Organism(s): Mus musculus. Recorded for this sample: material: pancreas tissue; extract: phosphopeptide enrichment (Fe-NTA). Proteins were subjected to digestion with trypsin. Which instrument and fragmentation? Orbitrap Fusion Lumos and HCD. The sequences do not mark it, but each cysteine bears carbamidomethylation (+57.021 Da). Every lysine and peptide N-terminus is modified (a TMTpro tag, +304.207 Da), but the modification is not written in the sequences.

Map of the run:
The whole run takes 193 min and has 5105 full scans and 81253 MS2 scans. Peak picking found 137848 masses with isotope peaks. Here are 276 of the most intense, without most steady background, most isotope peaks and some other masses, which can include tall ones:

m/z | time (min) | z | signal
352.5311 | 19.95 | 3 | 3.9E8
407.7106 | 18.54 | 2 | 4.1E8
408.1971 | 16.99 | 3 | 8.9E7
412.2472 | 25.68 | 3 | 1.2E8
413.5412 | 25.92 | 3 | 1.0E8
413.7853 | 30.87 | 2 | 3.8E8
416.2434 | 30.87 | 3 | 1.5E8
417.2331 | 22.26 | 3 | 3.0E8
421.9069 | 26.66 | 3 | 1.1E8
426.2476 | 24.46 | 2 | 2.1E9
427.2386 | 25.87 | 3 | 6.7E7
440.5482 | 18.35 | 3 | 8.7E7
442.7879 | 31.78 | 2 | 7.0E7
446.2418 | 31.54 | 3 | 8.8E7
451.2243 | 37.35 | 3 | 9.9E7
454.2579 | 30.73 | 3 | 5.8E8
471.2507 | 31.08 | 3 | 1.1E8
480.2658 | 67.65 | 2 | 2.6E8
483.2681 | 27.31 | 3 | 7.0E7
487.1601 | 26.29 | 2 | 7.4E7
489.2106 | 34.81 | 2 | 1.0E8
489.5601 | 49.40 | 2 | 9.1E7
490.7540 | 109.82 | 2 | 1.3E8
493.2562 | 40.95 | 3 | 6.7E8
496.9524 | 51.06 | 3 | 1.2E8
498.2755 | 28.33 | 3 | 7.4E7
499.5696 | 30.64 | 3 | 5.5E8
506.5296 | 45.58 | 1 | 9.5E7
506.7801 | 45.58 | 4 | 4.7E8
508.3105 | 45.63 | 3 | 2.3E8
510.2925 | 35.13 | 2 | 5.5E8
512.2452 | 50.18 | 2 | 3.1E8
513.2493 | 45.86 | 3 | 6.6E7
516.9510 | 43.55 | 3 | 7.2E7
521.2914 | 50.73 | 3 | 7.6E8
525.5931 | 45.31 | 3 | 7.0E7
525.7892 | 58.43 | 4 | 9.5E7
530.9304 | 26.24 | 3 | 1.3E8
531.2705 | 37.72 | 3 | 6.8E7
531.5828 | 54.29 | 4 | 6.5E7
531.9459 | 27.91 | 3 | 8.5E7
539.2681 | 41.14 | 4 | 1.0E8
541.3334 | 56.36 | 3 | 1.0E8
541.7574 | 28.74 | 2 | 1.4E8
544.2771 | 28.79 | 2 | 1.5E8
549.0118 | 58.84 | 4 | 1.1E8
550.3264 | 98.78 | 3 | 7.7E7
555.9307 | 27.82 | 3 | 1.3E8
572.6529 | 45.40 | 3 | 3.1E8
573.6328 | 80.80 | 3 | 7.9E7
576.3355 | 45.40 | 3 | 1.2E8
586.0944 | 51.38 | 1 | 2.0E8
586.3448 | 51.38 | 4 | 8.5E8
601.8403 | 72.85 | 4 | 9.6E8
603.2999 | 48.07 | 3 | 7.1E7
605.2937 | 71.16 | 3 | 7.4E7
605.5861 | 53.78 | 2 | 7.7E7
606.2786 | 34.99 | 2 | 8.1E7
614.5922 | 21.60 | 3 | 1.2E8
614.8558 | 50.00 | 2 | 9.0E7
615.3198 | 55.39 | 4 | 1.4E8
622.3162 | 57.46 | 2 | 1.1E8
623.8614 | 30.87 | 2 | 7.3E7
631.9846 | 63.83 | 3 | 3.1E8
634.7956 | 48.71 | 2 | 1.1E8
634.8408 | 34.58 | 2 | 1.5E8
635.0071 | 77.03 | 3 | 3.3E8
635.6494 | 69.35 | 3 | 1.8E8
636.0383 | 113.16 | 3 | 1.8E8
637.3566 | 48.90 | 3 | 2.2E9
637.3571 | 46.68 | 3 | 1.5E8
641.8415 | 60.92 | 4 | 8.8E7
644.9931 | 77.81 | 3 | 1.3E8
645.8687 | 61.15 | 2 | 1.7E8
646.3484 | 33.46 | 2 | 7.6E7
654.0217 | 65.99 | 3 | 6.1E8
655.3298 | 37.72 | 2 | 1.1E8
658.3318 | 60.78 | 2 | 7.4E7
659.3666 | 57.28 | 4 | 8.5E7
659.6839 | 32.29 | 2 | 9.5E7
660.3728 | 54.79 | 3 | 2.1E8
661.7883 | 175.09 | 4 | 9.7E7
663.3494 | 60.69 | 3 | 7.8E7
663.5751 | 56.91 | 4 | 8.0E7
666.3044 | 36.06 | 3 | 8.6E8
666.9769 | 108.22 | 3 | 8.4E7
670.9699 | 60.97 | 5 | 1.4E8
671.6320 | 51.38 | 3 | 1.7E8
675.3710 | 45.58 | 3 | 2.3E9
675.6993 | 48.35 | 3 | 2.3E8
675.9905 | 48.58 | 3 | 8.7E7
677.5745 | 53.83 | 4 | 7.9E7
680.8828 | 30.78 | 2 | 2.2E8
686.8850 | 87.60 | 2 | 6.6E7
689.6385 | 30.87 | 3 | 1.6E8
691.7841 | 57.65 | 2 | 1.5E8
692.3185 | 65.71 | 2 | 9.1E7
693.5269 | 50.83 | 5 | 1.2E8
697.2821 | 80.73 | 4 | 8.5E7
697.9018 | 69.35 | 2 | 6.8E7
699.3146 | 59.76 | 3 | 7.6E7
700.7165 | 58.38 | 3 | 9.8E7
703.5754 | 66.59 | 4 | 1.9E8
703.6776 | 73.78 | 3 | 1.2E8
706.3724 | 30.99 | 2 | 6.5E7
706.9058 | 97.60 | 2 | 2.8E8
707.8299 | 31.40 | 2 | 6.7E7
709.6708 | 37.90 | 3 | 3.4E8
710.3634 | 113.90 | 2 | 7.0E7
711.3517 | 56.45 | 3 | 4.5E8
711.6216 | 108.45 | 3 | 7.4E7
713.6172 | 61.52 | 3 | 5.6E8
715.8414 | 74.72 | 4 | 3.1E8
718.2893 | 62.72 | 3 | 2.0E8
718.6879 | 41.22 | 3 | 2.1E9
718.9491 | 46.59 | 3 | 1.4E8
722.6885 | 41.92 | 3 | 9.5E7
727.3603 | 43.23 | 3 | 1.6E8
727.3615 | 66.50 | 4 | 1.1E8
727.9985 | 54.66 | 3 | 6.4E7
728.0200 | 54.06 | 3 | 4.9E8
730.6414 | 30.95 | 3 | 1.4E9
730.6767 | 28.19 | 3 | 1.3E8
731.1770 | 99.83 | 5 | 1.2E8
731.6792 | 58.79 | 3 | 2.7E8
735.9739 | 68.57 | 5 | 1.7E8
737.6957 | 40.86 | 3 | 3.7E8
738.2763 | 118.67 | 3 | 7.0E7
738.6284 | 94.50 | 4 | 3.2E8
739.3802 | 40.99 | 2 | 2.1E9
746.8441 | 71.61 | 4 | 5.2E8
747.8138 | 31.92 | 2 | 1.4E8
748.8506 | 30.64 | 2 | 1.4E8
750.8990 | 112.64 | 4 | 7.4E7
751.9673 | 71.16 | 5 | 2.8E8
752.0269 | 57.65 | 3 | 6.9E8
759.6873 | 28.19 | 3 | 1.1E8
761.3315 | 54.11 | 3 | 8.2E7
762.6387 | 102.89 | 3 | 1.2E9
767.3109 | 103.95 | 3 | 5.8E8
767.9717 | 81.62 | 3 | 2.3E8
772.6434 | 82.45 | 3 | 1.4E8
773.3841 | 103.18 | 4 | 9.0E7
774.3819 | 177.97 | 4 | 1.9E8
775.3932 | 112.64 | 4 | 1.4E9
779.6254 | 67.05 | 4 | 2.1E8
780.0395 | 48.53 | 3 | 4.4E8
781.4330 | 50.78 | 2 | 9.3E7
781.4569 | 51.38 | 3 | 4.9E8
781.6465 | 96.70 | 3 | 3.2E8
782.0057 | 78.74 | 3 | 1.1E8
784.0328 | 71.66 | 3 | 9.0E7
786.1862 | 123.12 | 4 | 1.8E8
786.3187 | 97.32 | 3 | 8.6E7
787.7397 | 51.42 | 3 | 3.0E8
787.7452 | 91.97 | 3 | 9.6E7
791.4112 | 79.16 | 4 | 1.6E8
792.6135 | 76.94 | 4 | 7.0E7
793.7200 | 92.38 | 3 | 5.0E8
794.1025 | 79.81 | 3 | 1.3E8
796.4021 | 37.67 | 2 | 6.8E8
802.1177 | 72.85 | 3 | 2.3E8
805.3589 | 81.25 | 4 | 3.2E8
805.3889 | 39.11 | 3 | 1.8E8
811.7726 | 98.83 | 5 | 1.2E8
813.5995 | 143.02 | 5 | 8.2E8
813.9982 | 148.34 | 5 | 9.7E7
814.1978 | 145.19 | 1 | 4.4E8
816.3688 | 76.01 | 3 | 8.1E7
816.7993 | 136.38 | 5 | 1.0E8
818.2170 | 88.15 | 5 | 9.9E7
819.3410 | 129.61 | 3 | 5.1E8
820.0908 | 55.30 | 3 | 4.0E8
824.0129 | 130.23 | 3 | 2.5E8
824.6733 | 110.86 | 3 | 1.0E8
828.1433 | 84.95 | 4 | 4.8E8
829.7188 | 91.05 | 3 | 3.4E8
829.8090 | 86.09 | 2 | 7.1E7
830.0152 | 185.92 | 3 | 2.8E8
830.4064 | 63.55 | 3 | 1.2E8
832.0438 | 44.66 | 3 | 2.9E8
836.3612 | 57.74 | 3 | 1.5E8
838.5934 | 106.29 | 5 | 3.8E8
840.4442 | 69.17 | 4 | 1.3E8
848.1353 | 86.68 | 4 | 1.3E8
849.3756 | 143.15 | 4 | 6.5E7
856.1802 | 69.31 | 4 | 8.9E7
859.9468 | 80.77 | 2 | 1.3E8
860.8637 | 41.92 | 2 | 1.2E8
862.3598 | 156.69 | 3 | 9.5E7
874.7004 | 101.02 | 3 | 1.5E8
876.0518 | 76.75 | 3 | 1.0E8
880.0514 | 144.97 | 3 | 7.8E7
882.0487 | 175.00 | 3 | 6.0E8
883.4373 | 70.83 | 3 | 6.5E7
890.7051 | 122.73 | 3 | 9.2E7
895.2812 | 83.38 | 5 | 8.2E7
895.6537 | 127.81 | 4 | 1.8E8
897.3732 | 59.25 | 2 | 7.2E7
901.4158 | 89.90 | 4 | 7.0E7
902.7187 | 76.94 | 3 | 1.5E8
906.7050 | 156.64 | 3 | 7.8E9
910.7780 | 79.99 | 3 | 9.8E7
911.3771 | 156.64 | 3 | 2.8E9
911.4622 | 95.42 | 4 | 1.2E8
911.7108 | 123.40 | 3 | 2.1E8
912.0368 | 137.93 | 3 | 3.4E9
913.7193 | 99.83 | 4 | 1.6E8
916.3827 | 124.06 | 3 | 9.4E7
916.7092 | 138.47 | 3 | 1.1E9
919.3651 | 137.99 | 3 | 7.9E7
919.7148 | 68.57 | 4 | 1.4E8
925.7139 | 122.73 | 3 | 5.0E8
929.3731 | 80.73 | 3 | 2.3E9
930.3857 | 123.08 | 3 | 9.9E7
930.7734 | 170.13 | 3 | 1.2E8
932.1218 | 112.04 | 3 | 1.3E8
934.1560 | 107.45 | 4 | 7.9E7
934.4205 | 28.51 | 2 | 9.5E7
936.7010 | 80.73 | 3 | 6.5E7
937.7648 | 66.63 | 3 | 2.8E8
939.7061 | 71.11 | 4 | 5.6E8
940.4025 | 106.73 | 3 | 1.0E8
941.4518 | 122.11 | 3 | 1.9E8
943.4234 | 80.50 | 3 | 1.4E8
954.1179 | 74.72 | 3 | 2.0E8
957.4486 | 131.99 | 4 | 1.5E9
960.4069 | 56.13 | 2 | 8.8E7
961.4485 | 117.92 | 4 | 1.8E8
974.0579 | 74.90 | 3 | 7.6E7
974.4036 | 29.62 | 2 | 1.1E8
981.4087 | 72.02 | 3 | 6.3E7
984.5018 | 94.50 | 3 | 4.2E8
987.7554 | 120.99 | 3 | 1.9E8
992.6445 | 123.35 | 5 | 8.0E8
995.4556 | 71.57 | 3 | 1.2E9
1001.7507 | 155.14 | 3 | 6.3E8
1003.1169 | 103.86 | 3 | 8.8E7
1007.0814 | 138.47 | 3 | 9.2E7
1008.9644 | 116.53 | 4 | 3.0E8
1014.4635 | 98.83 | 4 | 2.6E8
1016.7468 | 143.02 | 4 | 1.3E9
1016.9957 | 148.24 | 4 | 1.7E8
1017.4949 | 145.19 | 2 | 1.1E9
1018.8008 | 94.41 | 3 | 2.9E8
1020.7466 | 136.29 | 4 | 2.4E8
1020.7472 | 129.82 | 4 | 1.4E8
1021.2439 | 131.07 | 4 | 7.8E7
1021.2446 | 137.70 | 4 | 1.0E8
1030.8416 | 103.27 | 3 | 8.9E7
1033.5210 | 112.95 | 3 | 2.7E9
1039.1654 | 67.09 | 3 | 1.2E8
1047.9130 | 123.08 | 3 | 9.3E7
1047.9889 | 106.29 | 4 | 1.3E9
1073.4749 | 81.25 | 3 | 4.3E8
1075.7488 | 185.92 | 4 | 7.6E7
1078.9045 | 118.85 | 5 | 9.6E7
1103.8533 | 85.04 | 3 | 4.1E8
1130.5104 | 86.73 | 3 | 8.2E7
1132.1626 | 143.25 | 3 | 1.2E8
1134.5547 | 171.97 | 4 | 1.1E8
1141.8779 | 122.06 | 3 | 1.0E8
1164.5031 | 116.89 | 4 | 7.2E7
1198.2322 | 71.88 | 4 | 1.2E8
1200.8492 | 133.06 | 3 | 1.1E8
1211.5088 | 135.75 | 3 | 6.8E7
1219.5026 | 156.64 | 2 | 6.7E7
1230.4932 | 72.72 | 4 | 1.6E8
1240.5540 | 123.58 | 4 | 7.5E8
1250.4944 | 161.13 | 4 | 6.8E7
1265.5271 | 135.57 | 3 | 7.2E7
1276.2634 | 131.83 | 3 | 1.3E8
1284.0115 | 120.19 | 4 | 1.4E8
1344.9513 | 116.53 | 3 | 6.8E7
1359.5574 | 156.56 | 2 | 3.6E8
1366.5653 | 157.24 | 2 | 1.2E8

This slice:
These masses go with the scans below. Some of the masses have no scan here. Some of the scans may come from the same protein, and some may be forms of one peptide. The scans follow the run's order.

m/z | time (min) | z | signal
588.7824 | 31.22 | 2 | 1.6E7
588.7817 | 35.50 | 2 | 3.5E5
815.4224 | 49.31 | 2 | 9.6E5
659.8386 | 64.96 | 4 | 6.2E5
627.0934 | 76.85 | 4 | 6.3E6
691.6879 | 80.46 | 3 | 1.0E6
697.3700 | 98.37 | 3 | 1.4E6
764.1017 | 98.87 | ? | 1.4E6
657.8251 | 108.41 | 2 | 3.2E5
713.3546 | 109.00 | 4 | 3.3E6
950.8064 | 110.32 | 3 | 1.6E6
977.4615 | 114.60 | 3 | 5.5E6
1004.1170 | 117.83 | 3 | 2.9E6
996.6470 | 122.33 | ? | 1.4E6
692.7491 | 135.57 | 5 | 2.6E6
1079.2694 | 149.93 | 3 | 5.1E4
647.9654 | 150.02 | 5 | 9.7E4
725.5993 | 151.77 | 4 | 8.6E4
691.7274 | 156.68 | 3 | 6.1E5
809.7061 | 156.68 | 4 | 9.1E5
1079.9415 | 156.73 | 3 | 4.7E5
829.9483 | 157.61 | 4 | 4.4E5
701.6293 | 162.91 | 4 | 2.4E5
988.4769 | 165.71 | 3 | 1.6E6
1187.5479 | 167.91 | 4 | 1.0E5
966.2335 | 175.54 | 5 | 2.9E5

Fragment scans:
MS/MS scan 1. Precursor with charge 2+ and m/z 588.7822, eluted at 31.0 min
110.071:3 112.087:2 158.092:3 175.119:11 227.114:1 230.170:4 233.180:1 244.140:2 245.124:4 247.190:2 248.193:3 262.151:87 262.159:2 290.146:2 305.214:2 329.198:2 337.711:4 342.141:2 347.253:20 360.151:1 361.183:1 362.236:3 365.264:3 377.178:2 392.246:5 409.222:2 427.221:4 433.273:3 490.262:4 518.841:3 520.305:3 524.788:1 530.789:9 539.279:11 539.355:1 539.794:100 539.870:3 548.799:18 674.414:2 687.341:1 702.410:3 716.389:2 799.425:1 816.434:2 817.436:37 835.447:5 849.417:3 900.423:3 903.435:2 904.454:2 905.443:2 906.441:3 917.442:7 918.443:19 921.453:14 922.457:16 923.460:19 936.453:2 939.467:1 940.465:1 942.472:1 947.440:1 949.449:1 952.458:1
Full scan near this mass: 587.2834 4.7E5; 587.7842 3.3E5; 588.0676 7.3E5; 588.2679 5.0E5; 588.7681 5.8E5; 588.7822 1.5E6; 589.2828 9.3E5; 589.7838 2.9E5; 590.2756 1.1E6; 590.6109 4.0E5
Assigned peaks: 175.119 y1 +R, 262.151 y2 +S, 377.178 y3 +D, 490.262 y4 +L, 392.246 b1 +S, 520.305 b2 +Q, 158.092 y1-NH3, 244.140 y2-H2O, 245.124 y2-NH3, 360.151 y3-NH3, 687.341 y6-H3PO4, 702.410 b4-H3PO4, 817.436 b5-H3PO4, 539.794 prec-H3PO4++, 112.087 immonium R-NH3, 305.214 cleaved tag
Assignment: SQS[Phospho]LDSR [near certain, 99%]
Protein: Cingulin (Cgn, P59242)

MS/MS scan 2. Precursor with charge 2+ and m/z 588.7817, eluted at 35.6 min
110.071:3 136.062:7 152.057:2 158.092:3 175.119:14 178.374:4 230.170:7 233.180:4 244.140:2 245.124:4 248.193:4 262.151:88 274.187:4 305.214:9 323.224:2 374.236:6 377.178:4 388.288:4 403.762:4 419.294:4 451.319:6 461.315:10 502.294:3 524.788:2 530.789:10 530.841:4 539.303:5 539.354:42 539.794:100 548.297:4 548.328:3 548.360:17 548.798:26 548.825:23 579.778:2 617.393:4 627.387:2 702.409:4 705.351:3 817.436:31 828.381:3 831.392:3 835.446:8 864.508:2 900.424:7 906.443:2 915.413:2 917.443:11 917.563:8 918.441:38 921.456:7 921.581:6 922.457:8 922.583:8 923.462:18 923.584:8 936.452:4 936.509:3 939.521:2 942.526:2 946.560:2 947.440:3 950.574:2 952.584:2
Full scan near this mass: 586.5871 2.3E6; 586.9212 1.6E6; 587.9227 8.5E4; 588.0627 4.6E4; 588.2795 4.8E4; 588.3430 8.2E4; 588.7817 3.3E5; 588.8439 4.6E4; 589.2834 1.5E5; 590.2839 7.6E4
The same precursor as scan 1, but 5 min later. A modification may sit on another residue here, which would move the fragments between the two sites. The peaks in common include scan 1's y1, y2 and y3.
Assigned peaks: 175.119 y1 +R, 262.151 y2 +S, 377.178 y3 +D, 705.351 y6 +QSL, 915.413 b5, 158.092 y1-NH3, 244.140 y2-H2O, 245.124 y2-NH3, 502.294 b2-H3PO4, 702.409 b4-H3PO4, 817.436 b5-H3PO4, 539.794 prec-H3PO4++, 579.778 prec-H2O++, 305.214 cleaved tag
Assignment: S[Phospho]QSLDSR [very likely, 95%]
Protein: Cingulin (Cgn, P59242)

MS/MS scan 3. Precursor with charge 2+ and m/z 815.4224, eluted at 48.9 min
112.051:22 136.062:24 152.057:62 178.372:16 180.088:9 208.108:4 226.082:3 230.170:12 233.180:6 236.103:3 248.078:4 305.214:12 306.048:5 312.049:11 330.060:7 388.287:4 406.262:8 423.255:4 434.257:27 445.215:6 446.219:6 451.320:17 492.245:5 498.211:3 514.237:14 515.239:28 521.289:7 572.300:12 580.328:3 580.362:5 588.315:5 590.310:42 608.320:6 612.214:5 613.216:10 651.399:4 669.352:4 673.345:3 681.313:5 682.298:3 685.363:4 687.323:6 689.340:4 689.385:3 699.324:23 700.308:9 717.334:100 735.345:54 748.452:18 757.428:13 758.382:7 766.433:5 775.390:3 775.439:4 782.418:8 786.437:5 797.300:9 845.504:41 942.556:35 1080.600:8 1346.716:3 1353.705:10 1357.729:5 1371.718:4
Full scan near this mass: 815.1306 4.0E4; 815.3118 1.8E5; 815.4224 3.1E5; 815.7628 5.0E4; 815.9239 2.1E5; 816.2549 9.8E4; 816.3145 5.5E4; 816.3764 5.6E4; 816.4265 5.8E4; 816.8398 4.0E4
Assigned peaks: 451.320 y1 +K, 580.362 y2 +E, 651.399 y3 +A, 748.452 y4 +P, 845.504 y5 +P, 423.255 y5++, 942.556 y6 +P, 434.257 b1 +E, 521.289 b2 +S, 590.310 b3-H3PO4, 406.262 a1, 766.433 prec-H3PO4++, 492.245 internal PPPAE, 305.214 cleaved tag
Assignment: ESS[Phospho]PPPAEK [near certain, 99%]
Protein: B-cell linker protein (Blnk, Q9QUN3)

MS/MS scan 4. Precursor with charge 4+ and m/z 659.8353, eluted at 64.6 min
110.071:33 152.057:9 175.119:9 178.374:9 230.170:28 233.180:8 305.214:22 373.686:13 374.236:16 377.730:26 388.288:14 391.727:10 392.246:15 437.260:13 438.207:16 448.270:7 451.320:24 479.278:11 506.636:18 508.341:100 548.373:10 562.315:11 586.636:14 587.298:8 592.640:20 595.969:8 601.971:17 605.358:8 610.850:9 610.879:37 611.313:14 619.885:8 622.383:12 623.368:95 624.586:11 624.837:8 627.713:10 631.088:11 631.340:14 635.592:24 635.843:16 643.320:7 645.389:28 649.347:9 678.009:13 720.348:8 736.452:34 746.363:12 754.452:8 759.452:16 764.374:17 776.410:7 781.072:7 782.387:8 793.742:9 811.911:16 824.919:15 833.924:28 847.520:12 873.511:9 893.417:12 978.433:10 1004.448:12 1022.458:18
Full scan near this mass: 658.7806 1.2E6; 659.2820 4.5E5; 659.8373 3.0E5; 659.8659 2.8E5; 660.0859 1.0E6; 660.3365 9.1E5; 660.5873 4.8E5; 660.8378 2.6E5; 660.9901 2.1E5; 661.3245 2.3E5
Assigned peaks: 451.320 y1 +K, 508.341 y2 +G, 622.383 y3 +N, 392.246 b1 +S, 479.278 b2 +S, 605.358 y3-NH3, 562.315 b3-H3PO4, 649.347 b4-H3PO4, 764.374 b5-H3PO4, 893.417 b6-H3PO4, 1022.458 b7-H3PO4, 776.410 b9-H3PO4++, 833.924 b10-H3PO4++, 645.389 internal PKD, 110.071 immonium H, 305.214 cleaved tag
Assignment: SST[Phospho]SDEEPKDHLNGK [toss-up, 50%]; or SSTS[Phospho]DEEPKDHLNGK [long shot, 35%]; or none of these [long shot, 15%]
Protein: Cingulin (Cgn, P59242)

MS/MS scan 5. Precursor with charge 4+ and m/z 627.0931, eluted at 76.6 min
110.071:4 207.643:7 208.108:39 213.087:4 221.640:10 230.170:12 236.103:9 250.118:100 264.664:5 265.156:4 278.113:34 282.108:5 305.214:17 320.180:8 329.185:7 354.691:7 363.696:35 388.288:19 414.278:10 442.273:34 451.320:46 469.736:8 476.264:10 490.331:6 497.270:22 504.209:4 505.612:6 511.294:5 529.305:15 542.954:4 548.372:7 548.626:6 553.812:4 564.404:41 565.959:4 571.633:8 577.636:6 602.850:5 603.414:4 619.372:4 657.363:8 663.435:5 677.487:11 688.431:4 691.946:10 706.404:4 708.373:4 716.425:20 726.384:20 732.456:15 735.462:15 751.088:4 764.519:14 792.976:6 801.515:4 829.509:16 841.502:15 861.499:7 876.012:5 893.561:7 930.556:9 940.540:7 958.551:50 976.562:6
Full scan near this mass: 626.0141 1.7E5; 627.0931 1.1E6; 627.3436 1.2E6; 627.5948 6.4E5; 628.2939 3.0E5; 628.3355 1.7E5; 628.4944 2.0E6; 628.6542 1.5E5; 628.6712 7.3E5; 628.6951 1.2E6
Assigned peaks: 451.320 y1 +K, 564.404 y2 +L, 677.487 y3 +L, 764.519 y4 +S, 893.561 y5 +E, 663.435 y6++ +K, 691.946 y7++ +G, 735.462 y8++ +S, 792.976 y9++ +D, 841.502 y10++ +P, 442.273 b1 +H, 221.640 b1++, 529.305 b2 +S, 265.156 b2++, 657.363 b3 +Q, 329.185 b3++, 876.012 y11-H3PO4++, 511.294 b2-H2O, 320.180 b3-H2O++, 726.384 b4-H3PO4, 363.696 b4-H3PO4++, 469.736 b6-H3PO4++, 414.278 a1, 213.087 internal PD, 490.331 internal GK, 619.372 internal GKE, 706.404 internal SGKE, 110.071 immonium H, 305.214 cleaved tag
Assignment: HSQS[Phospho]PDSGKESLLK [near certain, 99%]
Protein: Cingulin (Cgn, P59242)

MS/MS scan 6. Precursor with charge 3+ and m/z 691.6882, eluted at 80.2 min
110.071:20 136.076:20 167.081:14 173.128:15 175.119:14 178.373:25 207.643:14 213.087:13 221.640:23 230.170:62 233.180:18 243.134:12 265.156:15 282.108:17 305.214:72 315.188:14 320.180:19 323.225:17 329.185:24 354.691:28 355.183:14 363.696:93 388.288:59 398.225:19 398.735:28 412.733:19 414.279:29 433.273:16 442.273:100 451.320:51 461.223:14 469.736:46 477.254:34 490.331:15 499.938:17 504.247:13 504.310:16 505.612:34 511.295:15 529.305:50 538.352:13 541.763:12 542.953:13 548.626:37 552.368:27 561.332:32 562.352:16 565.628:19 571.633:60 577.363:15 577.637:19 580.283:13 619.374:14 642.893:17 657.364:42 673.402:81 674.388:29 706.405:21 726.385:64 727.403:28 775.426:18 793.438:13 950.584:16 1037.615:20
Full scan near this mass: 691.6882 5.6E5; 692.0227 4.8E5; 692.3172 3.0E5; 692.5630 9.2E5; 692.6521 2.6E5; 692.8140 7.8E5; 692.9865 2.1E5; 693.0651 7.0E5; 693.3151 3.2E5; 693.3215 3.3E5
Against scan 5, the neutral mass is about 432.30 Da lighter. Shared peaks include that scan's b1, b1++, b2, b2++, b3 and b3++.
Assigned peaks: 950.584 y6, 1037.615 y7 +S, 442.273 b1 +H, 221.640 b1++, 529.305 b2 +S, 265.156 b2++, 657.364 b3 +Q, 329.185 b3++, 511.295 b2-H2O, 320.180 b3-H2O++, 726.385 b4-H3PO4, 363.696 b4-H3PO4++, 469.736 b6-H3PO4++, 541.763 b8-H3PO4++, 414.279 a1, 577.363 internal SGK, 619.374 internal GKE, 706.405 internal SGKE, 110.071 immonium H, 305.214 cleaved tag
Assignment: HSQS[Phospho]PDSGKESLL [near certain, 99%]
Protein: Cingulin (Cgn, P59242)

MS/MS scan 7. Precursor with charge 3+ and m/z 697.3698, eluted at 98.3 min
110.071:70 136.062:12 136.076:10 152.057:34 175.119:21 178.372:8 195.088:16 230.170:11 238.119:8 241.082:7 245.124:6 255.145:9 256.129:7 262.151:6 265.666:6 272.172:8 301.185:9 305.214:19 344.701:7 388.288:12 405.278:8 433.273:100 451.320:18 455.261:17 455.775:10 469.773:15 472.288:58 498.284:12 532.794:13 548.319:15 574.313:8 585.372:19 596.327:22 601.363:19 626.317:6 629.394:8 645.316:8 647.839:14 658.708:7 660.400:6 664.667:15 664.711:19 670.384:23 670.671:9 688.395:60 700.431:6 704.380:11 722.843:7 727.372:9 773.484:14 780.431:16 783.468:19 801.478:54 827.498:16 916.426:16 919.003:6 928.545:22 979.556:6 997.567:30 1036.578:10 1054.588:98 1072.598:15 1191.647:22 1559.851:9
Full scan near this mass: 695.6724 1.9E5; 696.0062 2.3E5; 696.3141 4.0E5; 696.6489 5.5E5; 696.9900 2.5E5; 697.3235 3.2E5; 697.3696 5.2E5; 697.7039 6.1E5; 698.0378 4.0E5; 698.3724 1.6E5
Assigned peaks: 175.119 y1 +R, 262.151 y2 +S, 472.288 y4 +PL, 585.372 y5 +L, 827.498 y7 +EL, 928.545 y8 +T, 645.316 y11++ +HGS[Phospho], 433.273 b1 +Q, 601.363 b3 +PA, 688.395 b4 +S, 801.478 b5 +L, 469.773 b6++ +H, 498.284 b7++ +G, 245.124 y2-NH3, 455.261 y4-NH3, 455.775 y8-H2O++, 997.567 y9-H3PO4, 1054.588 y10-H3PO4, 1191.647 y11-H3PO4, 596.327 y11-H3PO4++, 1559.851 y15-H3PO4, 780.431 y15-H3PO4++, 670.384 b4-H2O, 783.468 b5-H2O, 532.794 b8-H3PO4++, 647.839 b10-H3PO4++, 704.380 b11-H3PO4++, 405.278 a1, 660.400 a4, 773.484 a5, 664.711 prec-H3PO4+++, 195.088 internal HG, 238.119 internal PAS-H2O, 256.129 internal PAS, 110.071 immonium H, 305.214 cleaved tag
Assignment: QPASLHGS[Phospho]TELLPLSR [near certain, 99%]
Protein: Rab GTPase-binding effector protein 2 (Rabep2, Q91WG2)

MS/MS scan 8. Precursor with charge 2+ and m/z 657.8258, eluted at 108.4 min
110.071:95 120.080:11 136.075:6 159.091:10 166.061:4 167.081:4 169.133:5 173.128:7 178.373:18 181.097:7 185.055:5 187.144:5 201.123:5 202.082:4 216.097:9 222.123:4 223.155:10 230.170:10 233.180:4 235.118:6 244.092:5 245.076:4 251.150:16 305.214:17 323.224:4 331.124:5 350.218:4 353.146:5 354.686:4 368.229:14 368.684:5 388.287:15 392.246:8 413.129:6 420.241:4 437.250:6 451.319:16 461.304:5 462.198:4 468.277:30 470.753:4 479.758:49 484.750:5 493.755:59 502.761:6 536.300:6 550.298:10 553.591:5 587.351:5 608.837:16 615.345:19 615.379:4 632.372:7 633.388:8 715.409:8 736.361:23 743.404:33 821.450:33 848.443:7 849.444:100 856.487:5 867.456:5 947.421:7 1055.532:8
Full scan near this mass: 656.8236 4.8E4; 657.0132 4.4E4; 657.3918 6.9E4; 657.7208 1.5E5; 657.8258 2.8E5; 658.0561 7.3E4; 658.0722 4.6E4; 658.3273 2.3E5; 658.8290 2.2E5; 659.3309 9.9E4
Assigned peaks: 368.229 y3 +HLV, 462.198 y8++, 392.246 b1 +S, 947.421 b6, 350.218 y3-H2O, 736.361 b5-H3PO4, 849.444 b6-H3PO4, 493.755 b7-H3PO4++, 550.298 b8-H3PO4++, 608.837 prec-H3PO4++, 110.071 immonium H, 305.214 cleaved tag
Assignment: SSMS[Phospho]GLHLV [toss-up, 50%]; or SS[Phospho]MSGLHLV [toss-up, 40%]; or S[Phospho]SMSGLHLV [long shot, 5%]
Protein: Acetyl-CoA carboxylase 1 (Acaca, Q5SWU9)

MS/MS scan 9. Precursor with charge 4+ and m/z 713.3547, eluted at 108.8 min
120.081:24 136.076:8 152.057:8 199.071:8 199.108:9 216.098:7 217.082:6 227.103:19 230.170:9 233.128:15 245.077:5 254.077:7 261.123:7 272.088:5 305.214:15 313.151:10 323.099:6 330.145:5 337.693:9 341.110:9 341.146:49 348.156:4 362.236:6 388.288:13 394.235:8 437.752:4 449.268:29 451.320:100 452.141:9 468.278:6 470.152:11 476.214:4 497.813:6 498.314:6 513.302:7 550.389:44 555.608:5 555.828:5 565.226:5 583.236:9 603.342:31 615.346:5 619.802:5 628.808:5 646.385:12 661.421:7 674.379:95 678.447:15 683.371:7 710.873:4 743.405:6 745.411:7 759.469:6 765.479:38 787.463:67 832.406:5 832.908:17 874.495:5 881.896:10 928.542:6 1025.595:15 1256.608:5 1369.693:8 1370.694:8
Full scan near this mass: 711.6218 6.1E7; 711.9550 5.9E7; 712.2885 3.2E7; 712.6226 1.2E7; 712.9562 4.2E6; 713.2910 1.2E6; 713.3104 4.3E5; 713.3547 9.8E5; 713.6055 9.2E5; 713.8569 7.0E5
Assigned peaks: 451.320 y1 +K, 550.389 y2 +V, 678.447 y3 +Q, 765.479 y4 +S, 928.542 y5 +Y, 1025.595 y6 +P, 513.302 y6++, 683.371 y9++ +PEN, 362.236 b1 +G, 449.268 b2 +S, 603.342 b4 +PG, 674.379 b5 +A, 787.463 b6 +L, 874.495 b7 +S, 661.421 y3-NH3, 646.385 a5, 759.469 a6, 199.108 internal PE-CO, 216.098 internal SQ, 227.103 internal PE, 233.128 internal PY-CO, 261.123 internal PY, 313.151 internal SPGA, 330.145 internal PYS-H2O, 341.146 internal PEN, 348.156 internal PYS, 476.214 internal PYSQ, 136.076 immonium Y, 305.214 cleaved tag
Assignment: GSPGALSSDS[Phospho]ELPENPYSQVK [toss-up, 50%]; or GSPGALSS[Phospho]DSELPENPYSQVK [toss-up, 45%]
Protein: Cingulin (Cgn, P59242)

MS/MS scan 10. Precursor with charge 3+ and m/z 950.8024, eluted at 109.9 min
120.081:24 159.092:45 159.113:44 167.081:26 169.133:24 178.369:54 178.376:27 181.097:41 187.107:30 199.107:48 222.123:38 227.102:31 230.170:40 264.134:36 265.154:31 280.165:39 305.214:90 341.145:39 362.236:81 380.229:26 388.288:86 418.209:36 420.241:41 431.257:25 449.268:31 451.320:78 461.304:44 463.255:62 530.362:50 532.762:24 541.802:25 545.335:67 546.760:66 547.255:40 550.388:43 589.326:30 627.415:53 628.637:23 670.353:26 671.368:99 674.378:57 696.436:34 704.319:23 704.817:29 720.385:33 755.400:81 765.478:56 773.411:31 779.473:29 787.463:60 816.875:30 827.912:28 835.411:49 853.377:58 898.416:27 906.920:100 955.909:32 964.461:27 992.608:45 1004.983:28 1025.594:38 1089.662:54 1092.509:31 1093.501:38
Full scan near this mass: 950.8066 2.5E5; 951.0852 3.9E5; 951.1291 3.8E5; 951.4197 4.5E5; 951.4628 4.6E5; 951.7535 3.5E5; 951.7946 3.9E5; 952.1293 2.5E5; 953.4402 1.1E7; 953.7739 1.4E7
Assigned peaks: 451.320 y1 +K, 550.388 y2 +V, 765.478 y4 +SQ, 1025.594 y6 +PY, 362.236 b1 +G, 449.268 b2 +S, 674.378 b5 +PGA, 787.463 b6 +L, 431.257 b2-H2O, 305.214 cleaved tag
Assignment: GSPGALS[Phospho]SDSELPENPYSQVK [toss-up, 40%]; or GSPGALSS[Phospho]DSELPENPYSQVK [long shot, 35%]; or GSPGALSSDS[Phospho]ELPENPYSQVK [long shot, 10%]
Protein: Cingulin (Cgn, P59242)

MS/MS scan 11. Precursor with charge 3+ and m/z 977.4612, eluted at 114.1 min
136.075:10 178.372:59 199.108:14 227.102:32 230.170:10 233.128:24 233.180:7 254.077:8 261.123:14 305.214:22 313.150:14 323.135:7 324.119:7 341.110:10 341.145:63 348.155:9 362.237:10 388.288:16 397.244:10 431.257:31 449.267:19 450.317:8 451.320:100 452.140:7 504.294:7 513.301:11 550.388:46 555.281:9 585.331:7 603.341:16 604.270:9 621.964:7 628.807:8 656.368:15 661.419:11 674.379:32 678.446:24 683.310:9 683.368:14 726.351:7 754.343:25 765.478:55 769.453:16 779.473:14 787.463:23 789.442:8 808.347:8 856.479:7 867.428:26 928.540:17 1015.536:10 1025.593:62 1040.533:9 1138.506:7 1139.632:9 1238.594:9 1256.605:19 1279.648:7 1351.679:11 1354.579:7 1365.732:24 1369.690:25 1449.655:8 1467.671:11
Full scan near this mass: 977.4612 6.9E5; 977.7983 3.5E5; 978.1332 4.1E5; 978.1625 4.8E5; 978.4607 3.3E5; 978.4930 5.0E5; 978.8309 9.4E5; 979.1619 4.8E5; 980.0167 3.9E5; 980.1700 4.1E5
Assigned peaks: 451.320 y1 +K, 550.388 y2 +V, 678.446 y3 +Q, 765.478 y4 +S, 928.540 y5 +Y, 1025.593 y6 +P, 513.301 y6++, 1139.632 y7 +N, 1365.732 y9 +PE, 683.368 y9++, 362.237 b1 +G, 683.310 b4 +S[Phospho]PG, 754.343 b5 +A, 867.428 b6 +L, 661.419 y3-NH3, 504.294 y6-H2O++, 431.257 b2-H3PO4, 585.331 b4-H3PO4, 656.368 b5-H3PO4, 769.453 b6-H3PO4, 856.479 b7-H3PO4, 1138.506 b9-H3PO4, 1354.579 b11-H3PO4, 1467.671 b12-H3PO4, 726.351 a5, 199.108 internal PE-CO, 227.102 internal PE, 233.128 internal PY-CO, 261.123 internal PY, 323.135 internal PEN-H2O, 341.145 internal PEN, 348.155 internal PYS, 136.075 immonium Y, 305.214 cleaved tag
Assignment: GS[Phospho]PGALSS[Phospho]DSELPENPYSQVK [likely, 70%]; or GS[Phospho]PGALSSDS[Phospho]ELPENPYSQVK [long shot, 15%]; or GS[Phospho]PGALS[Phospho]SDSELPENPYSQVK [long shot, 5%]
Protein: Cingulin (Cgn, P59242)

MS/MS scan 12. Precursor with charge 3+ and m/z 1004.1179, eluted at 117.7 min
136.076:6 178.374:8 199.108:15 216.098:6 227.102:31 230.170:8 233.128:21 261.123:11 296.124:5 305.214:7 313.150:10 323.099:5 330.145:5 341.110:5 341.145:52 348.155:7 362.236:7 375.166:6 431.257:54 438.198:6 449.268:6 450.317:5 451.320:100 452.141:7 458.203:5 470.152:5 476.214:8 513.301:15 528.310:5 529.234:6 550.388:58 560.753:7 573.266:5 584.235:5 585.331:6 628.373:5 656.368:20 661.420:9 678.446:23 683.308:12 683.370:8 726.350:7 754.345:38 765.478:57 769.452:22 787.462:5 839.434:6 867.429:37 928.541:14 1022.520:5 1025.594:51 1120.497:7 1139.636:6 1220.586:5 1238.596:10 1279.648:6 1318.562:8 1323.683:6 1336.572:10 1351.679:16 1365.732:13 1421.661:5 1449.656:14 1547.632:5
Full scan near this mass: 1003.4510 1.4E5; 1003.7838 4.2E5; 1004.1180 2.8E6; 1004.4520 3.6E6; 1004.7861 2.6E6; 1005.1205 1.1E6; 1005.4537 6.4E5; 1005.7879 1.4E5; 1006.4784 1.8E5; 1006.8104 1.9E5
Assigned peaks: 451.320 y1 +K, 550.388 y2 +V, 678.446 y3 +Q, 765.478 y4 +S, 928.541 y5 +Y, 1025.594 y6 +P, 513.301 y6++, 1139.636 y7 +N, 1365.732 y9 +PE, 683.370 y9++, 362.236 b1 +G, 529.234 b2 +S[Phospho], 683.308 b4 +PG, 754.345 b5 +A, 867.429 b6 +L, 661.420 y3-NH3, 1120.497 y16-NH3++, 431.257 b2-H3PO4, 528.310 b3-H3PO4, 585.331 b4-H3PO4, 656.368 b5-H3PO4, 769.452 b6-H3PO4, 1547.632 b12-H3PO4, 726.350 a5, 839.434 a6, 199.108 internal PE-CO, 216.098 internal SQ, 227.102 internal PE, 233.128 internal PY-CO, 261.123 internal PY, 330.145 internal PYS-H2O, 341.145 internal PEN, 348.155 internal PYS, 375.166 internal NPY, 438.198 internal PENP, 476.214 internal PYSQ, 136.076 immonium Y, 305.214 cleaved tag
Assignment: GS[Phospho]PGALSS[Phospho]DS[Phospho]ELPENPYSQVK [toss-up, 50%]; or GS[Phospho]PGALS[Phospho]SDS[Phospho]ELPENPYSQVK [long shot, 25%]; or GS[Phospho]PGALS[Phospho]S[Phospho]DSELPENPYSQVK [long shot, 20%]
Protein: Cingulin (Cgn, P59242)

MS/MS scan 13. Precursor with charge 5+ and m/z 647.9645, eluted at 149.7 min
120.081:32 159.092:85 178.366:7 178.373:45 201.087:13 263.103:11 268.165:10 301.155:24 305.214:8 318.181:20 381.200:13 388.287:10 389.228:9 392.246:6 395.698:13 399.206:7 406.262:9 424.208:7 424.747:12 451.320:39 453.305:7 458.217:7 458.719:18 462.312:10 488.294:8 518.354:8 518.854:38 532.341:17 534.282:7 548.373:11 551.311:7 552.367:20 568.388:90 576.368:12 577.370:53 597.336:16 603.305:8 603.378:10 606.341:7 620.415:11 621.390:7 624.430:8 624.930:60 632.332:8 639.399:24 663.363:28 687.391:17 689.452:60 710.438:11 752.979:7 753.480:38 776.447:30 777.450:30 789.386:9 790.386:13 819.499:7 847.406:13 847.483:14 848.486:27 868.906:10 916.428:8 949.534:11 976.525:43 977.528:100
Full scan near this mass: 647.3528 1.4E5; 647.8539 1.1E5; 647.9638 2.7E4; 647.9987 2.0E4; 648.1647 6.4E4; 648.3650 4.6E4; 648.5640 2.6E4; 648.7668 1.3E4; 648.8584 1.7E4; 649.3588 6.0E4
Assigned peaks: 451.320 y1 +K, 552.367 y2 +T, 639.399 y3 +S, 710.438 y4 +A, 462.312 b3++ +KVS, 518.854 b4++ +L, 568.388 b5++ +V, 624.930 b6++ +L, 689.452 b7++ +E, 753.480 b8++ +Q, 621.390 y3-H2O, 488.294 y7-H3PO4++, 687.391 y11-H3PO4++, 453.305 b3-H2O++, 268.165 internal PLG, 399.206 internal PLGM, 305.214 cleaved tag
Assignment: KVSLVLEQMQPLGMVS[Phospho]PASTK [near certain, 99%]
Protein: Cingulin (Cgn, P59242)

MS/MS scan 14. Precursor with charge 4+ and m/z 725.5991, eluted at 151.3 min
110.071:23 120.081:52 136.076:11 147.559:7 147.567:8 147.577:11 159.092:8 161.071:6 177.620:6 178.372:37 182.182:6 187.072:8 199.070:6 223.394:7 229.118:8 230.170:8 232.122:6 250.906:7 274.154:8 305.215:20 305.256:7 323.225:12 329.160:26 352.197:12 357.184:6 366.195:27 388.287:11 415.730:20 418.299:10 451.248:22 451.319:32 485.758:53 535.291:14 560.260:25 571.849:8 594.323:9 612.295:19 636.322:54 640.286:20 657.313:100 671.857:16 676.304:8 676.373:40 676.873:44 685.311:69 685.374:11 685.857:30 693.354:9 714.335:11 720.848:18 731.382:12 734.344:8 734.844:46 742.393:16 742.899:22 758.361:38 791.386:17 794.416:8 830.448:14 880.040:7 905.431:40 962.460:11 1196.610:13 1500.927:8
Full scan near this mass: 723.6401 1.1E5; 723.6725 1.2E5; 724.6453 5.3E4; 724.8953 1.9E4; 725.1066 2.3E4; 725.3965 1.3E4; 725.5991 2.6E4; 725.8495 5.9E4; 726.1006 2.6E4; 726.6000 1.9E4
Assigned peaks: 560.260 y4, 657.313 y5 +P, 329.160 y5++, 758.361 y6 +T, 905.431 y7 +F, 594.323 b3 +GMT, 731.382 b4 +H, 366.195 b4++, 830.448 b5 +V, 415.730 b5++, 451.248 b6++ +A, 685.311 b10++, 734.844 b11++ +V, 791.386 b12++ +L, 962.460 b15++ +LDN, 640.286 y5-NH3, 485.758 b7-H3PO4++, 535.291 b8-H3PO4++, 636.322 b10-H3PO4++, 676.304 b10-H2O++, 685.857 b11-H3PO4++, 742.393 b12-H3PO4++, 229.118 internal LD, 110.071 immonium H, 120.081 immonium F, 305.215 cleaved tag, 742.899 b12-H3PO4++ iso1
Assignment: GMTHVAS[Phospho]VSDVLLDNAFTPPCQR [near certain, 98%]
Protein: Acetyl-CoA carboxylase 1 (Acaca, Q5SWU9)

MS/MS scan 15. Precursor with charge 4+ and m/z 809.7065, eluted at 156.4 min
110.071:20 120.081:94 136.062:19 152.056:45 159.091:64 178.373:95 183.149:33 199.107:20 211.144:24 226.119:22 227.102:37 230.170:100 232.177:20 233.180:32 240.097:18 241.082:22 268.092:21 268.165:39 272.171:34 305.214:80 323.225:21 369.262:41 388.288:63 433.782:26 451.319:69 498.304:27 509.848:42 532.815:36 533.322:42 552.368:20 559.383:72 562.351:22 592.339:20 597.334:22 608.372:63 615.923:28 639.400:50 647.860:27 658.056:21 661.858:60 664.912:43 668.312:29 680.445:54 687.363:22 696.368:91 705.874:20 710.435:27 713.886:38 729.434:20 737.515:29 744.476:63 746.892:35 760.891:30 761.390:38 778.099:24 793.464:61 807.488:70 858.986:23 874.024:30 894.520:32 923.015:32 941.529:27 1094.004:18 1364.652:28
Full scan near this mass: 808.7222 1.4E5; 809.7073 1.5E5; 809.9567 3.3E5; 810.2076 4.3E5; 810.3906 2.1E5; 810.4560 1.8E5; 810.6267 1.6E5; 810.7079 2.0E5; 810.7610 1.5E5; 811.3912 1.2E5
The same neutral mass as scan 13, in a different charge state, but 7 min later. A modification may sit on another residue here, which would move the fragments between the two sites. Recurring here: that scan's y1, y2, y3 and y4.
Assigned peaks: 451.319 y1 +K, 552.368 y2 +T, 639.400 y3 +S, 710.435 y4 +A, 807.488 y5 +P, 894.520 y6 +S, 737.515 b1 +K, 369.262 b1++, 608.372 b5++, 664.912 b6++ +L, 729.434 b7++ +E, 793.464 b8++ +Q, 858.986 b9++ +M, 923.015 b10++ +Q, 509.848 b4-H3PO4++, 559.383 b5-H3PO4++, 615.923 b6-H3PO4++, 680.445 b7-H3PO4++, 744.476 b8-H3PO4++, 874.024 b10-H3PO4++, 268.165 internal PLG, 305.214 cleaved tag
Assignment: KVS[Phospho]LVLEQMQPLGMVSPASTK [near certain, 99%]
Protein: Cingulin (Cgn, P59242)

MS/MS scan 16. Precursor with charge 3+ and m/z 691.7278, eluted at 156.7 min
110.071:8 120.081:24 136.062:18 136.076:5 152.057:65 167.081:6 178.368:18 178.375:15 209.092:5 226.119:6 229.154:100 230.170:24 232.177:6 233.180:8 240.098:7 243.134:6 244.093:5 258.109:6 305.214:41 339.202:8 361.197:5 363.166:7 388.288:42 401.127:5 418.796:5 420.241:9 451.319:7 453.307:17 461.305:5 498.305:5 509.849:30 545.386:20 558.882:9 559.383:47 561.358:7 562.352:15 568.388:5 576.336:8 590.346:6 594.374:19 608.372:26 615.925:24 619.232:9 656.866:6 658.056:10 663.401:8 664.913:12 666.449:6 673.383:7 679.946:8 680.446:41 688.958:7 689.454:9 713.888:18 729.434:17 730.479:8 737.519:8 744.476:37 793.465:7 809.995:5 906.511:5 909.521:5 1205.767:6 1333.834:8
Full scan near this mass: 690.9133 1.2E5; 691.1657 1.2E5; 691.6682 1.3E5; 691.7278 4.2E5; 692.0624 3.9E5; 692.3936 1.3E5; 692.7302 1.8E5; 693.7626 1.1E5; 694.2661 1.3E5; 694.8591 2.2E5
Against scan 15, this peptide measures about 1162.64 Da lighter. Shared peaks include that scan's b1, b5++, b6++, b7++ and b8++.
Assigned peaks: 229.154 y2 +PL, 737.519 b1 +K, 418.796 b2++ +V, 608.372 b5++ +S[Phospho]LV, 664.913 b6++ +L, 729.434 b7++ +E, 793.465 b8++ +Q, 339.202 y3-H2O, 453.307 b3-H3PO4++, 509.849 b4-H3PO4++, 559.383 b5-H3PO4++, 615.925 b6-H3PO4++, 680.446 b7-H3PO4++, 744.476 b8-H3PO4++, 809.995 b9-H3PO4++, 305.214 cleaved tag
Assignment: KVS[Phospho]LVLEQMQPL [near certain, 99%]
Protein: Cingulin (Cgn, P59242)

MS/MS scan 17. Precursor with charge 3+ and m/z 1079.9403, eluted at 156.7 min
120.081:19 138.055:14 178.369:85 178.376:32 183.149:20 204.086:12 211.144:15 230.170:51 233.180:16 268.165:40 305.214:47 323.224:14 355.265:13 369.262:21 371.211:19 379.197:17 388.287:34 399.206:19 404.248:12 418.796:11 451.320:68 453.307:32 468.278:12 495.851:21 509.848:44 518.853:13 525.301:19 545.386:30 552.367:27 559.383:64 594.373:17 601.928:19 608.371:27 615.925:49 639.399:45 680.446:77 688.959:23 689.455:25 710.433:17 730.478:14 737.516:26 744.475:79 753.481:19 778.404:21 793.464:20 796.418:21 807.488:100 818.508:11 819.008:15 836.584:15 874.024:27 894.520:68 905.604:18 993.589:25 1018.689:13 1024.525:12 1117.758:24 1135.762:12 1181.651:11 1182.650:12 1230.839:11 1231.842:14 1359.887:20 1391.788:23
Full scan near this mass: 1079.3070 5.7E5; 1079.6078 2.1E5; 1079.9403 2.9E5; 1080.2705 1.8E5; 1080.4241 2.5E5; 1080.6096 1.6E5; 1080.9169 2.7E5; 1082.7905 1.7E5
Assigned peaks: 451.320 y1 +K, 552.367 y2 +T, 639.399 y3 +S, 710.433 y4 +A, 807.488 y5 +P, 404.248 y5++, 894.520 y6 +S, 993.589 y7 +V, 1181.651 y9 +GM, 1391.788 y11 +PL, 737.516 b1 +K, 369.262 b1++, 836.584 b2 +V, 418.796 b2++, 608.371 b5++ +S[Phospho]LV, 793.464 b8++ +LEQ, 905.604 b3-H3PO4, 453.307 b3-H3PO4++, 1018.689 b4-H3PO4, 509.848 b4-H3PO4++, 1117.758 b5-H3PO4, 559.383 b5-H3PO4++, 1230.839 b6-H3PO4, 615.925 b6-H3PO4++, 1359.887 b7-H3PO4, 680.446 b7-H3PO4++, 744.475 b8-H3PO4++, 874.024 b10-H3PO4++, 183.149 internal PL-CO, 211.144 internal PL, 268.165 internal PLG, 399.206 internal PLGM, 305.214 cleaved tag, 1182.650 y9 iso1, 1231.842 b6-H3PO4 iso1
Assignment: KVS[Phospho]LVLEQMQPLGMVSPASTK picked at isotope +2 [near certain, 99%]
Protein: Cingulin (Cgn, P59242)

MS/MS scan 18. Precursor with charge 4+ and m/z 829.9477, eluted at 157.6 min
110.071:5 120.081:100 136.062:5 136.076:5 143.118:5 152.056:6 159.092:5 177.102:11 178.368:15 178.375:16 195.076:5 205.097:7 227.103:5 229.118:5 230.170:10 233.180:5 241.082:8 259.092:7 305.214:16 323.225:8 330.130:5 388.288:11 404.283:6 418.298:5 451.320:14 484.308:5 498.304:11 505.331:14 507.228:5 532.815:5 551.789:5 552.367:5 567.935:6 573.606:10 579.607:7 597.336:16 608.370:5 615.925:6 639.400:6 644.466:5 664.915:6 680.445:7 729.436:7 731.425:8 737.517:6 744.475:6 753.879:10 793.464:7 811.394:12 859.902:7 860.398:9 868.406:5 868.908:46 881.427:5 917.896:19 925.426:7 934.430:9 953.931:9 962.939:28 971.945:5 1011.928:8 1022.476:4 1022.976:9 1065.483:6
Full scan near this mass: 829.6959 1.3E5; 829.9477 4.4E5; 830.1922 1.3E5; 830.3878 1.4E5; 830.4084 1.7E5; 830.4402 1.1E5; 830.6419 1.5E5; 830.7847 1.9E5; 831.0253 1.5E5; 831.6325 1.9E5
Assigned peaks: 451.320 y1 +K, 552.367 y2 +T, 639.400 y3 +S, 737.517 b1 +K, 608.370 b5++, 664.915 b6++ +L, 729.436 b7++ +E, 793.464 b8++ +Q, 615.925 b6-H3PO4++, 680.445 b7-H3PO4++, 744.475 b8-H3PO4++, 305.214 cleaved tag
Assignment: KVS[Phospho]LVLEQMQPLGMVS[Phospho]PASTK picked at isotope +1 [very likely, 90%]
Protein: Cingulin (Cgn, P59242)

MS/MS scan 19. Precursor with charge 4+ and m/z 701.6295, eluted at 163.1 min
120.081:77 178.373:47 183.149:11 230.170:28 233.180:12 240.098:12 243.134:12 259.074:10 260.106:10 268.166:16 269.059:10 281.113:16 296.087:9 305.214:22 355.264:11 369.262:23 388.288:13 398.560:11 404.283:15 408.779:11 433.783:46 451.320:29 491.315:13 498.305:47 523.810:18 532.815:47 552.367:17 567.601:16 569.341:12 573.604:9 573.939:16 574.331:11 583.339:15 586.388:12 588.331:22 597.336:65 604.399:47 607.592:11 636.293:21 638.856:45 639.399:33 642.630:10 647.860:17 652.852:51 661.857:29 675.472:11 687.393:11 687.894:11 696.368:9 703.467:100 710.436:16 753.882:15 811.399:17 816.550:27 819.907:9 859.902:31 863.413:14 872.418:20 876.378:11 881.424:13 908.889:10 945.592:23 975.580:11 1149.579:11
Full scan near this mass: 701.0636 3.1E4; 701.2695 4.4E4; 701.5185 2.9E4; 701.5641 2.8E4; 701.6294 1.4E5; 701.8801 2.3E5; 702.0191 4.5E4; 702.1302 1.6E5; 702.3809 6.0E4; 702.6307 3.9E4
Compared with scan 13, this peptide measures about 432.30 Da lighter. Shared peaks include that scan's y1, y2, y3 and y4.
Assigned peaks: 451.320 y1 +K, 552.367 y2 +T, 639.399 y3 +S, 710.436 y4 +A, 404.283 b1 +V, 491.315 b2 +S, 604.399 b3 +L, 703.467 b4 +V, 816.550 b5 +L, 945.592 b6 +E, 975.580 y7-H3PO4, 687.393 y11-H3PO4++, 586.388 b3-H2O, 675.472 a4, 268.166 internal PLG, 305.214 cleaved tag, 687.894 y11-H3PO4++ iso1
Assignment: VSLVLEQMQPLGMVS[Phospho]PASTK [near certain, 99%]
Protein: Cingulin (Cgn, P59242)

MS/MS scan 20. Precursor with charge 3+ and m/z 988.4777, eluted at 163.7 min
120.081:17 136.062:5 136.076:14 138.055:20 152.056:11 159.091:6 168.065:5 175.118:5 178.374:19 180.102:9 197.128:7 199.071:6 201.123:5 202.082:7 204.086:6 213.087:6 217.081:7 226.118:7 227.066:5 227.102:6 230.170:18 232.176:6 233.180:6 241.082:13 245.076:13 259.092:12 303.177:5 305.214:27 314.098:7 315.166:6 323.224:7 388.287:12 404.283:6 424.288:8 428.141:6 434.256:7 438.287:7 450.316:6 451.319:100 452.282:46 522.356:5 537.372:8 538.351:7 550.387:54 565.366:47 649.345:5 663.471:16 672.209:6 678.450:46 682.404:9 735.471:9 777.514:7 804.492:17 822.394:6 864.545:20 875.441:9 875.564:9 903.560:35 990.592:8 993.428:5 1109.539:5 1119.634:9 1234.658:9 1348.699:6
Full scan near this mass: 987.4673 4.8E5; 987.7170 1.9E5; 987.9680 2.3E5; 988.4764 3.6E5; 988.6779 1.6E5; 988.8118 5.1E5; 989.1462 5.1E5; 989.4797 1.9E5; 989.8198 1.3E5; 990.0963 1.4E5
Assigned peaks: 451.319 y1 +K, 550.387 y2 +V, 663.471 y3 +L, 777.514 y4 +N, 864.545 y5 +S, 452.282 b1 +F, 565.366 b2 +I, 678.450 b3 +I, 735.471 b4 +G, 804.492 b5-H3PO4, 903.560 b6-H3PO4, 990.592 b7-H3PO4, 1119.634 b8-H3PO4, 1234.658 b9-H3PO4, 1348.699 b10-H3PO4, 424.288 a1, 537.372 a2, 199.071 internal SE-H2O, 201.123 internal IS, 202.082 internal SN, 217.081 internal SE, 227.066 internal ED-H2O, 245.076 internal ED, 315.166 internal ISN, 120.081 immonium F, 305.214 cleaved tag
Assignment: FIIGS[Phospho]VSEDNS[Phospho]EDEISNLVK [likely, 80%]; or FIIGSVS[Phospho]EDNS[Phospho]EDEISNLVK [long shot, 15%]
Protein: Acetyl-CoA carboxylase 1 (Acaca, Q5SWU9)

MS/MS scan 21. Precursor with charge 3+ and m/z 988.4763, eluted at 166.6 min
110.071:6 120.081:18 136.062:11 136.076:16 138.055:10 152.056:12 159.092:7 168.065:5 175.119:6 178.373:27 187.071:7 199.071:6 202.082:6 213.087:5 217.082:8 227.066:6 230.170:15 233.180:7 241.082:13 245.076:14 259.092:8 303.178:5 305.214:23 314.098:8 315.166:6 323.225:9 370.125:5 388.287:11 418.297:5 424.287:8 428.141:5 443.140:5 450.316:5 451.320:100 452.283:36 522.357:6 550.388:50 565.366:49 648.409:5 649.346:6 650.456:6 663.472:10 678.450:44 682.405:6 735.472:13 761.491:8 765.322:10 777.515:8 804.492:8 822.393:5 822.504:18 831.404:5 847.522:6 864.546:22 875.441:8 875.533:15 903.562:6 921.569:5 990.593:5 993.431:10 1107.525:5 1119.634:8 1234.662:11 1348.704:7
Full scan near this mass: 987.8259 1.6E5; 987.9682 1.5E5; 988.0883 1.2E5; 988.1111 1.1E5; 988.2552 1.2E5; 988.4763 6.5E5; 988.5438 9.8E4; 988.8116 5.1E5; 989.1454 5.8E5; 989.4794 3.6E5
Assigned peaks: 451.320 y1 +K, 550.388 y2 +V, 663.472 y3 +L, 777.515 y4 +N, 864.546 y5 +S, 452.283 b1 +F, 565.366 b2 +I, 678.450 b3 +I, 735.472 b4 +G, 822.504 b5 +S, 921.569 b6 +V, 847.522 y5-NH3, 804.492 b5-H2O, 903.562 b6-H2O, 990.593 b7-H3PO4, 1119.634 b8-H3PO4, 1234.662 b9-H3PO4, 1348.704 b10-H3PO4, 424.287 a1, 650.456 a3, 202.082 internal SN, 217.082 internal ED-CO, 227.066 internal ED-H2O, 245.076 internal ED, 315.166 internal ISN, 120.081 immonium F, 305.214 cleaved tag
Assignment: FIIGSVS[Phospho]EDNS[Phospho]EDEISNLVK [near certain, 99%]
Protein: Acetyl-CoA carboxylase 1 (Acaca, Q5SWU9)

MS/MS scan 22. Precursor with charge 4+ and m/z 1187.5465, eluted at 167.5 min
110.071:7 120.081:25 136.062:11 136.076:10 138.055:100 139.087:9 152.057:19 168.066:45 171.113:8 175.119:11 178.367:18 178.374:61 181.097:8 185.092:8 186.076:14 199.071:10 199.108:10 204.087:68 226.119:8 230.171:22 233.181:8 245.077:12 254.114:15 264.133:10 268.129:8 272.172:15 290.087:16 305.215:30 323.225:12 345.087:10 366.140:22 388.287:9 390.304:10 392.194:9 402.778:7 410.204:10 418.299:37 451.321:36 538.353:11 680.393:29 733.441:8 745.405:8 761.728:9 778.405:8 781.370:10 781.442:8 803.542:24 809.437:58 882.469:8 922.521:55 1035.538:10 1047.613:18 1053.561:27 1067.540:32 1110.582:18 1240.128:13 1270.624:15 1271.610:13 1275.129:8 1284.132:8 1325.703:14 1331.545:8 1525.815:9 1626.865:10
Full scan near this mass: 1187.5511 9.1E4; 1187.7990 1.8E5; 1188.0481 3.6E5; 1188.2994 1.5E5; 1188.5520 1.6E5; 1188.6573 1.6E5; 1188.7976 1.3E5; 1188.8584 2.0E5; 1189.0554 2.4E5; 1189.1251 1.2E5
Assigned peaks: 175.119 y1 +R, 272.172 y2 +P, 803.542 y4 +KV, 1047.613 y6 +ED, 1325.703 y8 +YD, 1525.815 y10 +SL, 1626.865 y11 +T, 882.469 y12++ +H, 1067.540 y16++, 1240.128 y19++ +PTF, 418.299 b1 +I, 680.393 b3 +FD, 809.437 b4 +E, 922.521 b5 +I, 1053.561 b6 +M, 1110.582 b7 +G, 1270.624 b8 +C, 1275.129 y20-NH3++, 390.304 a1, 781.442 a4, 410.204 internal PPQS, 110.071 immonium H, 120.081 immonium F, 136.076 immonium Y, 305.215 cleaved tag
Assignment: IFDEIMGCFCDS[Phospho]PPQSPTFPESGHTSLYDEDKVPR [toss-up, 55%]; or IFDEIMGCFCDSPPQS[Phospho]PTFPESGHTSLYDEDKVPR [toss-up, 45%]
Protein: Acetyl-CoA carboxylase 1 (Acaca, Q5SWU9)

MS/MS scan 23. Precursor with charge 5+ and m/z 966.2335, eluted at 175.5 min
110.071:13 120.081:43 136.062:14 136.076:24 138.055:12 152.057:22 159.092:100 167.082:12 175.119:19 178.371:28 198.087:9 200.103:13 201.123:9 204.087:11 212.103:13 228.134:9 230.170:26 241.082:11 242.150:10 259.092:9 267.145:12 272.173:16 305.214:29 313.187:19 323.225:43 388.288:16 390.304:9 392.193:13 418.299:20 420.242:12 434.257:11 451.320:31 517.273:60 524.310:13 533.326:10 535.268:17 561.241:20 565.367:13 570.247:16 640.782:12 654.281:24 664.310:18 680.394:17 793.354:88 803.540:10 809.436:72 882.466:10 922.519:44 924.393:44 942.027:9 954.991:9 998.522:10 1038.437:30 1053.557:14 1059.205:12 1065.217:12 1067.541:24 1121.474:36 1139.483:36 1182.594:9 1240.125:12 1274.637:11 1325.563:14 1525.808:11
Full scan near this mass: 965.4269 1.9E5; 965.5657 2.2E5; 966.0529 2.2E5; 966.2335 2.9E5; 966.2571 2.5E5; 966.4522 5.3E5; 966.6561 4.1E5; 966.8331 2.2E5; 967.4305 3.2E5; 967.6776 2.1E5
Assigned peaks: 175.119 y1 +R, 272.173 y2 +P, 803.540 y4 +KV, 524.310 y6++ +ED, 1525.808 y10, 882.466 y12++ +HT, 1067.541 y16++, 1240.125 y19++ +PTF, 418.299 b1 +I, 565.367 b2 +F, 680.394 b3 +D, 809.436 b4 +E, 922.519 b5 +I, 1053.557 b6 +M, 1182.594 y18-H2O++, 1274.637 y20-H3PO4++, 390.304 a1, 110.071 immonium H, 120.081 immonium F, 136.076 immonium Y, 305.214 cleaved tag
Assignment: IFDEIMGCFCDS[Phospho]PPQS[Phospho]PTFPESGHTSLYDEDKVPR [likely, 80%]; or IFDEIMGCFCDS[Phospho]PPQSPT[Phospho]FPESGHTSLYDEDKVPR [long shot, 5%]; or none of these [long shot, 15%]
Protein: Acetyl-CoA carboxylase 1 (Acaca, Q5SWU9)

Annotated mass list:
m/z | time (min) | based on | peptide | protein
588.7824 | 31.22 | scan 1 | SQS[Phospho]LDSR | Cgn
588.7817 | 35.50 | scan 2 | S[Phospho]QSLDSR | Cgn
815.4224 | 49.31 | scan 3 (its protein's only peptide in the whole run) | ESS[Phospho]PPPAEK | Blnk (rests on one peptide)
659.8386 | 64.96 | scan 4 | SST[Phospho]SDEEPKDHLNGK (site uncertain) | Cgn
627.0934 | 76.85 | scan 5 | HSQS[Phospho]PDSGKESLLK | Cgn
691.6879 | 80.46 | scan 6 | HSQS[Phospho]PDSGKESLL | Cgn
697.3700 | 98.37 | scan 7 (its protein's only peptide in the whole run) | QPASLHGS[Phospho]TELLPLSR | Rabep2 (rests on one peptide)
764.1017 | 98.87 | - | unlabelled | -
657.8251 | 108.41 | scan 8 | SSMS[Phospho]GLHLV (site uncertain) | Acaca
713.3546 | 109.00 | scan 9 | GSPGALSSDS[Phospho]ELPENPYSQVK (site uncertain) | Cgn
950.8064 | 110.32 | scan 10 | GSPGALS[Phospho]SDSELPENPYSQVK (site uncertain) | Cgn
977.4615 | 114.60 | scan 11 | GS[Phospho]PGALSS[Phospho]DSELPENPYSQVK (site uncertain) | Cgn
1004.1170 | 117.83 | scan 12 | GS[Phospho]PGALSS[Phospho]DS[Phospho]ELPENPYSQVK (site uncertain) | Cgn
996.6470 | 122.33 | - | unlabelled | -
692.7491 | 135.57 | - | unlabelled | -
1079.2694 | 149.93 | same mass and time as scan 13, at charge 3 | KVSLVLEQMQPLGMVS[Phospho]PASTK | Cgn
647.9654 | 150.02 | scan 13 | KVSLVLEQMQPLGMVS[Phospho]PASTK | Cgn
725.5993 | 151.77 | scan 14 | GMTHVAS[Phospho]VSDVLLDNAFTPPCQR | Acaca
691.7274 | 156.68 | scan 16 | KVS[Phospho]LVLEQMQPL | Cgn
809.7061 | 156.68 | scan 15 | KVS[Phospho]LVLEQMQPLGMVSPASTK | Cgn
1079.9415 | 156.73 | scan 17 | KVS[Phospho]LVLEQMQPLGMVSPASTK picked at isotope +2 | Cgn
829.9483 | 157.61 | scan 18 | KVS[Phospho]LVLEQMQPLGMVS[Phospho]PASTK picked at isotope +1 | Cgn
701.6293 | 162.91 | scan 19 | VSLVLEQMQPLGMVS[Phospho]PASTK | Cgn
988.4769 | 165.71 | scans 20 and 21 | FIIGSVS[Phospho]EDNS[Phospho]EDEISNLVK | Acaca
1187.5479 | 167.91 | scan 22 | IFDEIMGCFCDS[Phospho]PPQSPTFPESGHTSLYDEDKVPR (site uncertain) | Acaca
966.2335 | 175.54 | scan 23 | IFDEIMGCFCDS[Phospho]PPQS[Phospho]PTFPESGHTSLYDEDKVPR (site uncertain) | Acaca

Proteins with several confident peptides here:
- Scans 1, 2, 4, 5, 6, 9, 10, 11, 12, 13, 15, 16, 17, 18 and 19: 8 peptides of Cingulin (Cgn, P59242). These scans cover residues 83-103, 111-125, 206-212, 324-344 and 442-455 of its 1191 residues.
- Scans 8, 14, 20, 21, 22 and 23: 4 peptides of Acetyl-CoA carboxylase 1 (Acaca, Q5SWU9). These scans cover residues 19-38, 76-84, 1209-1231 and 1247-1281 of its 2345 residues.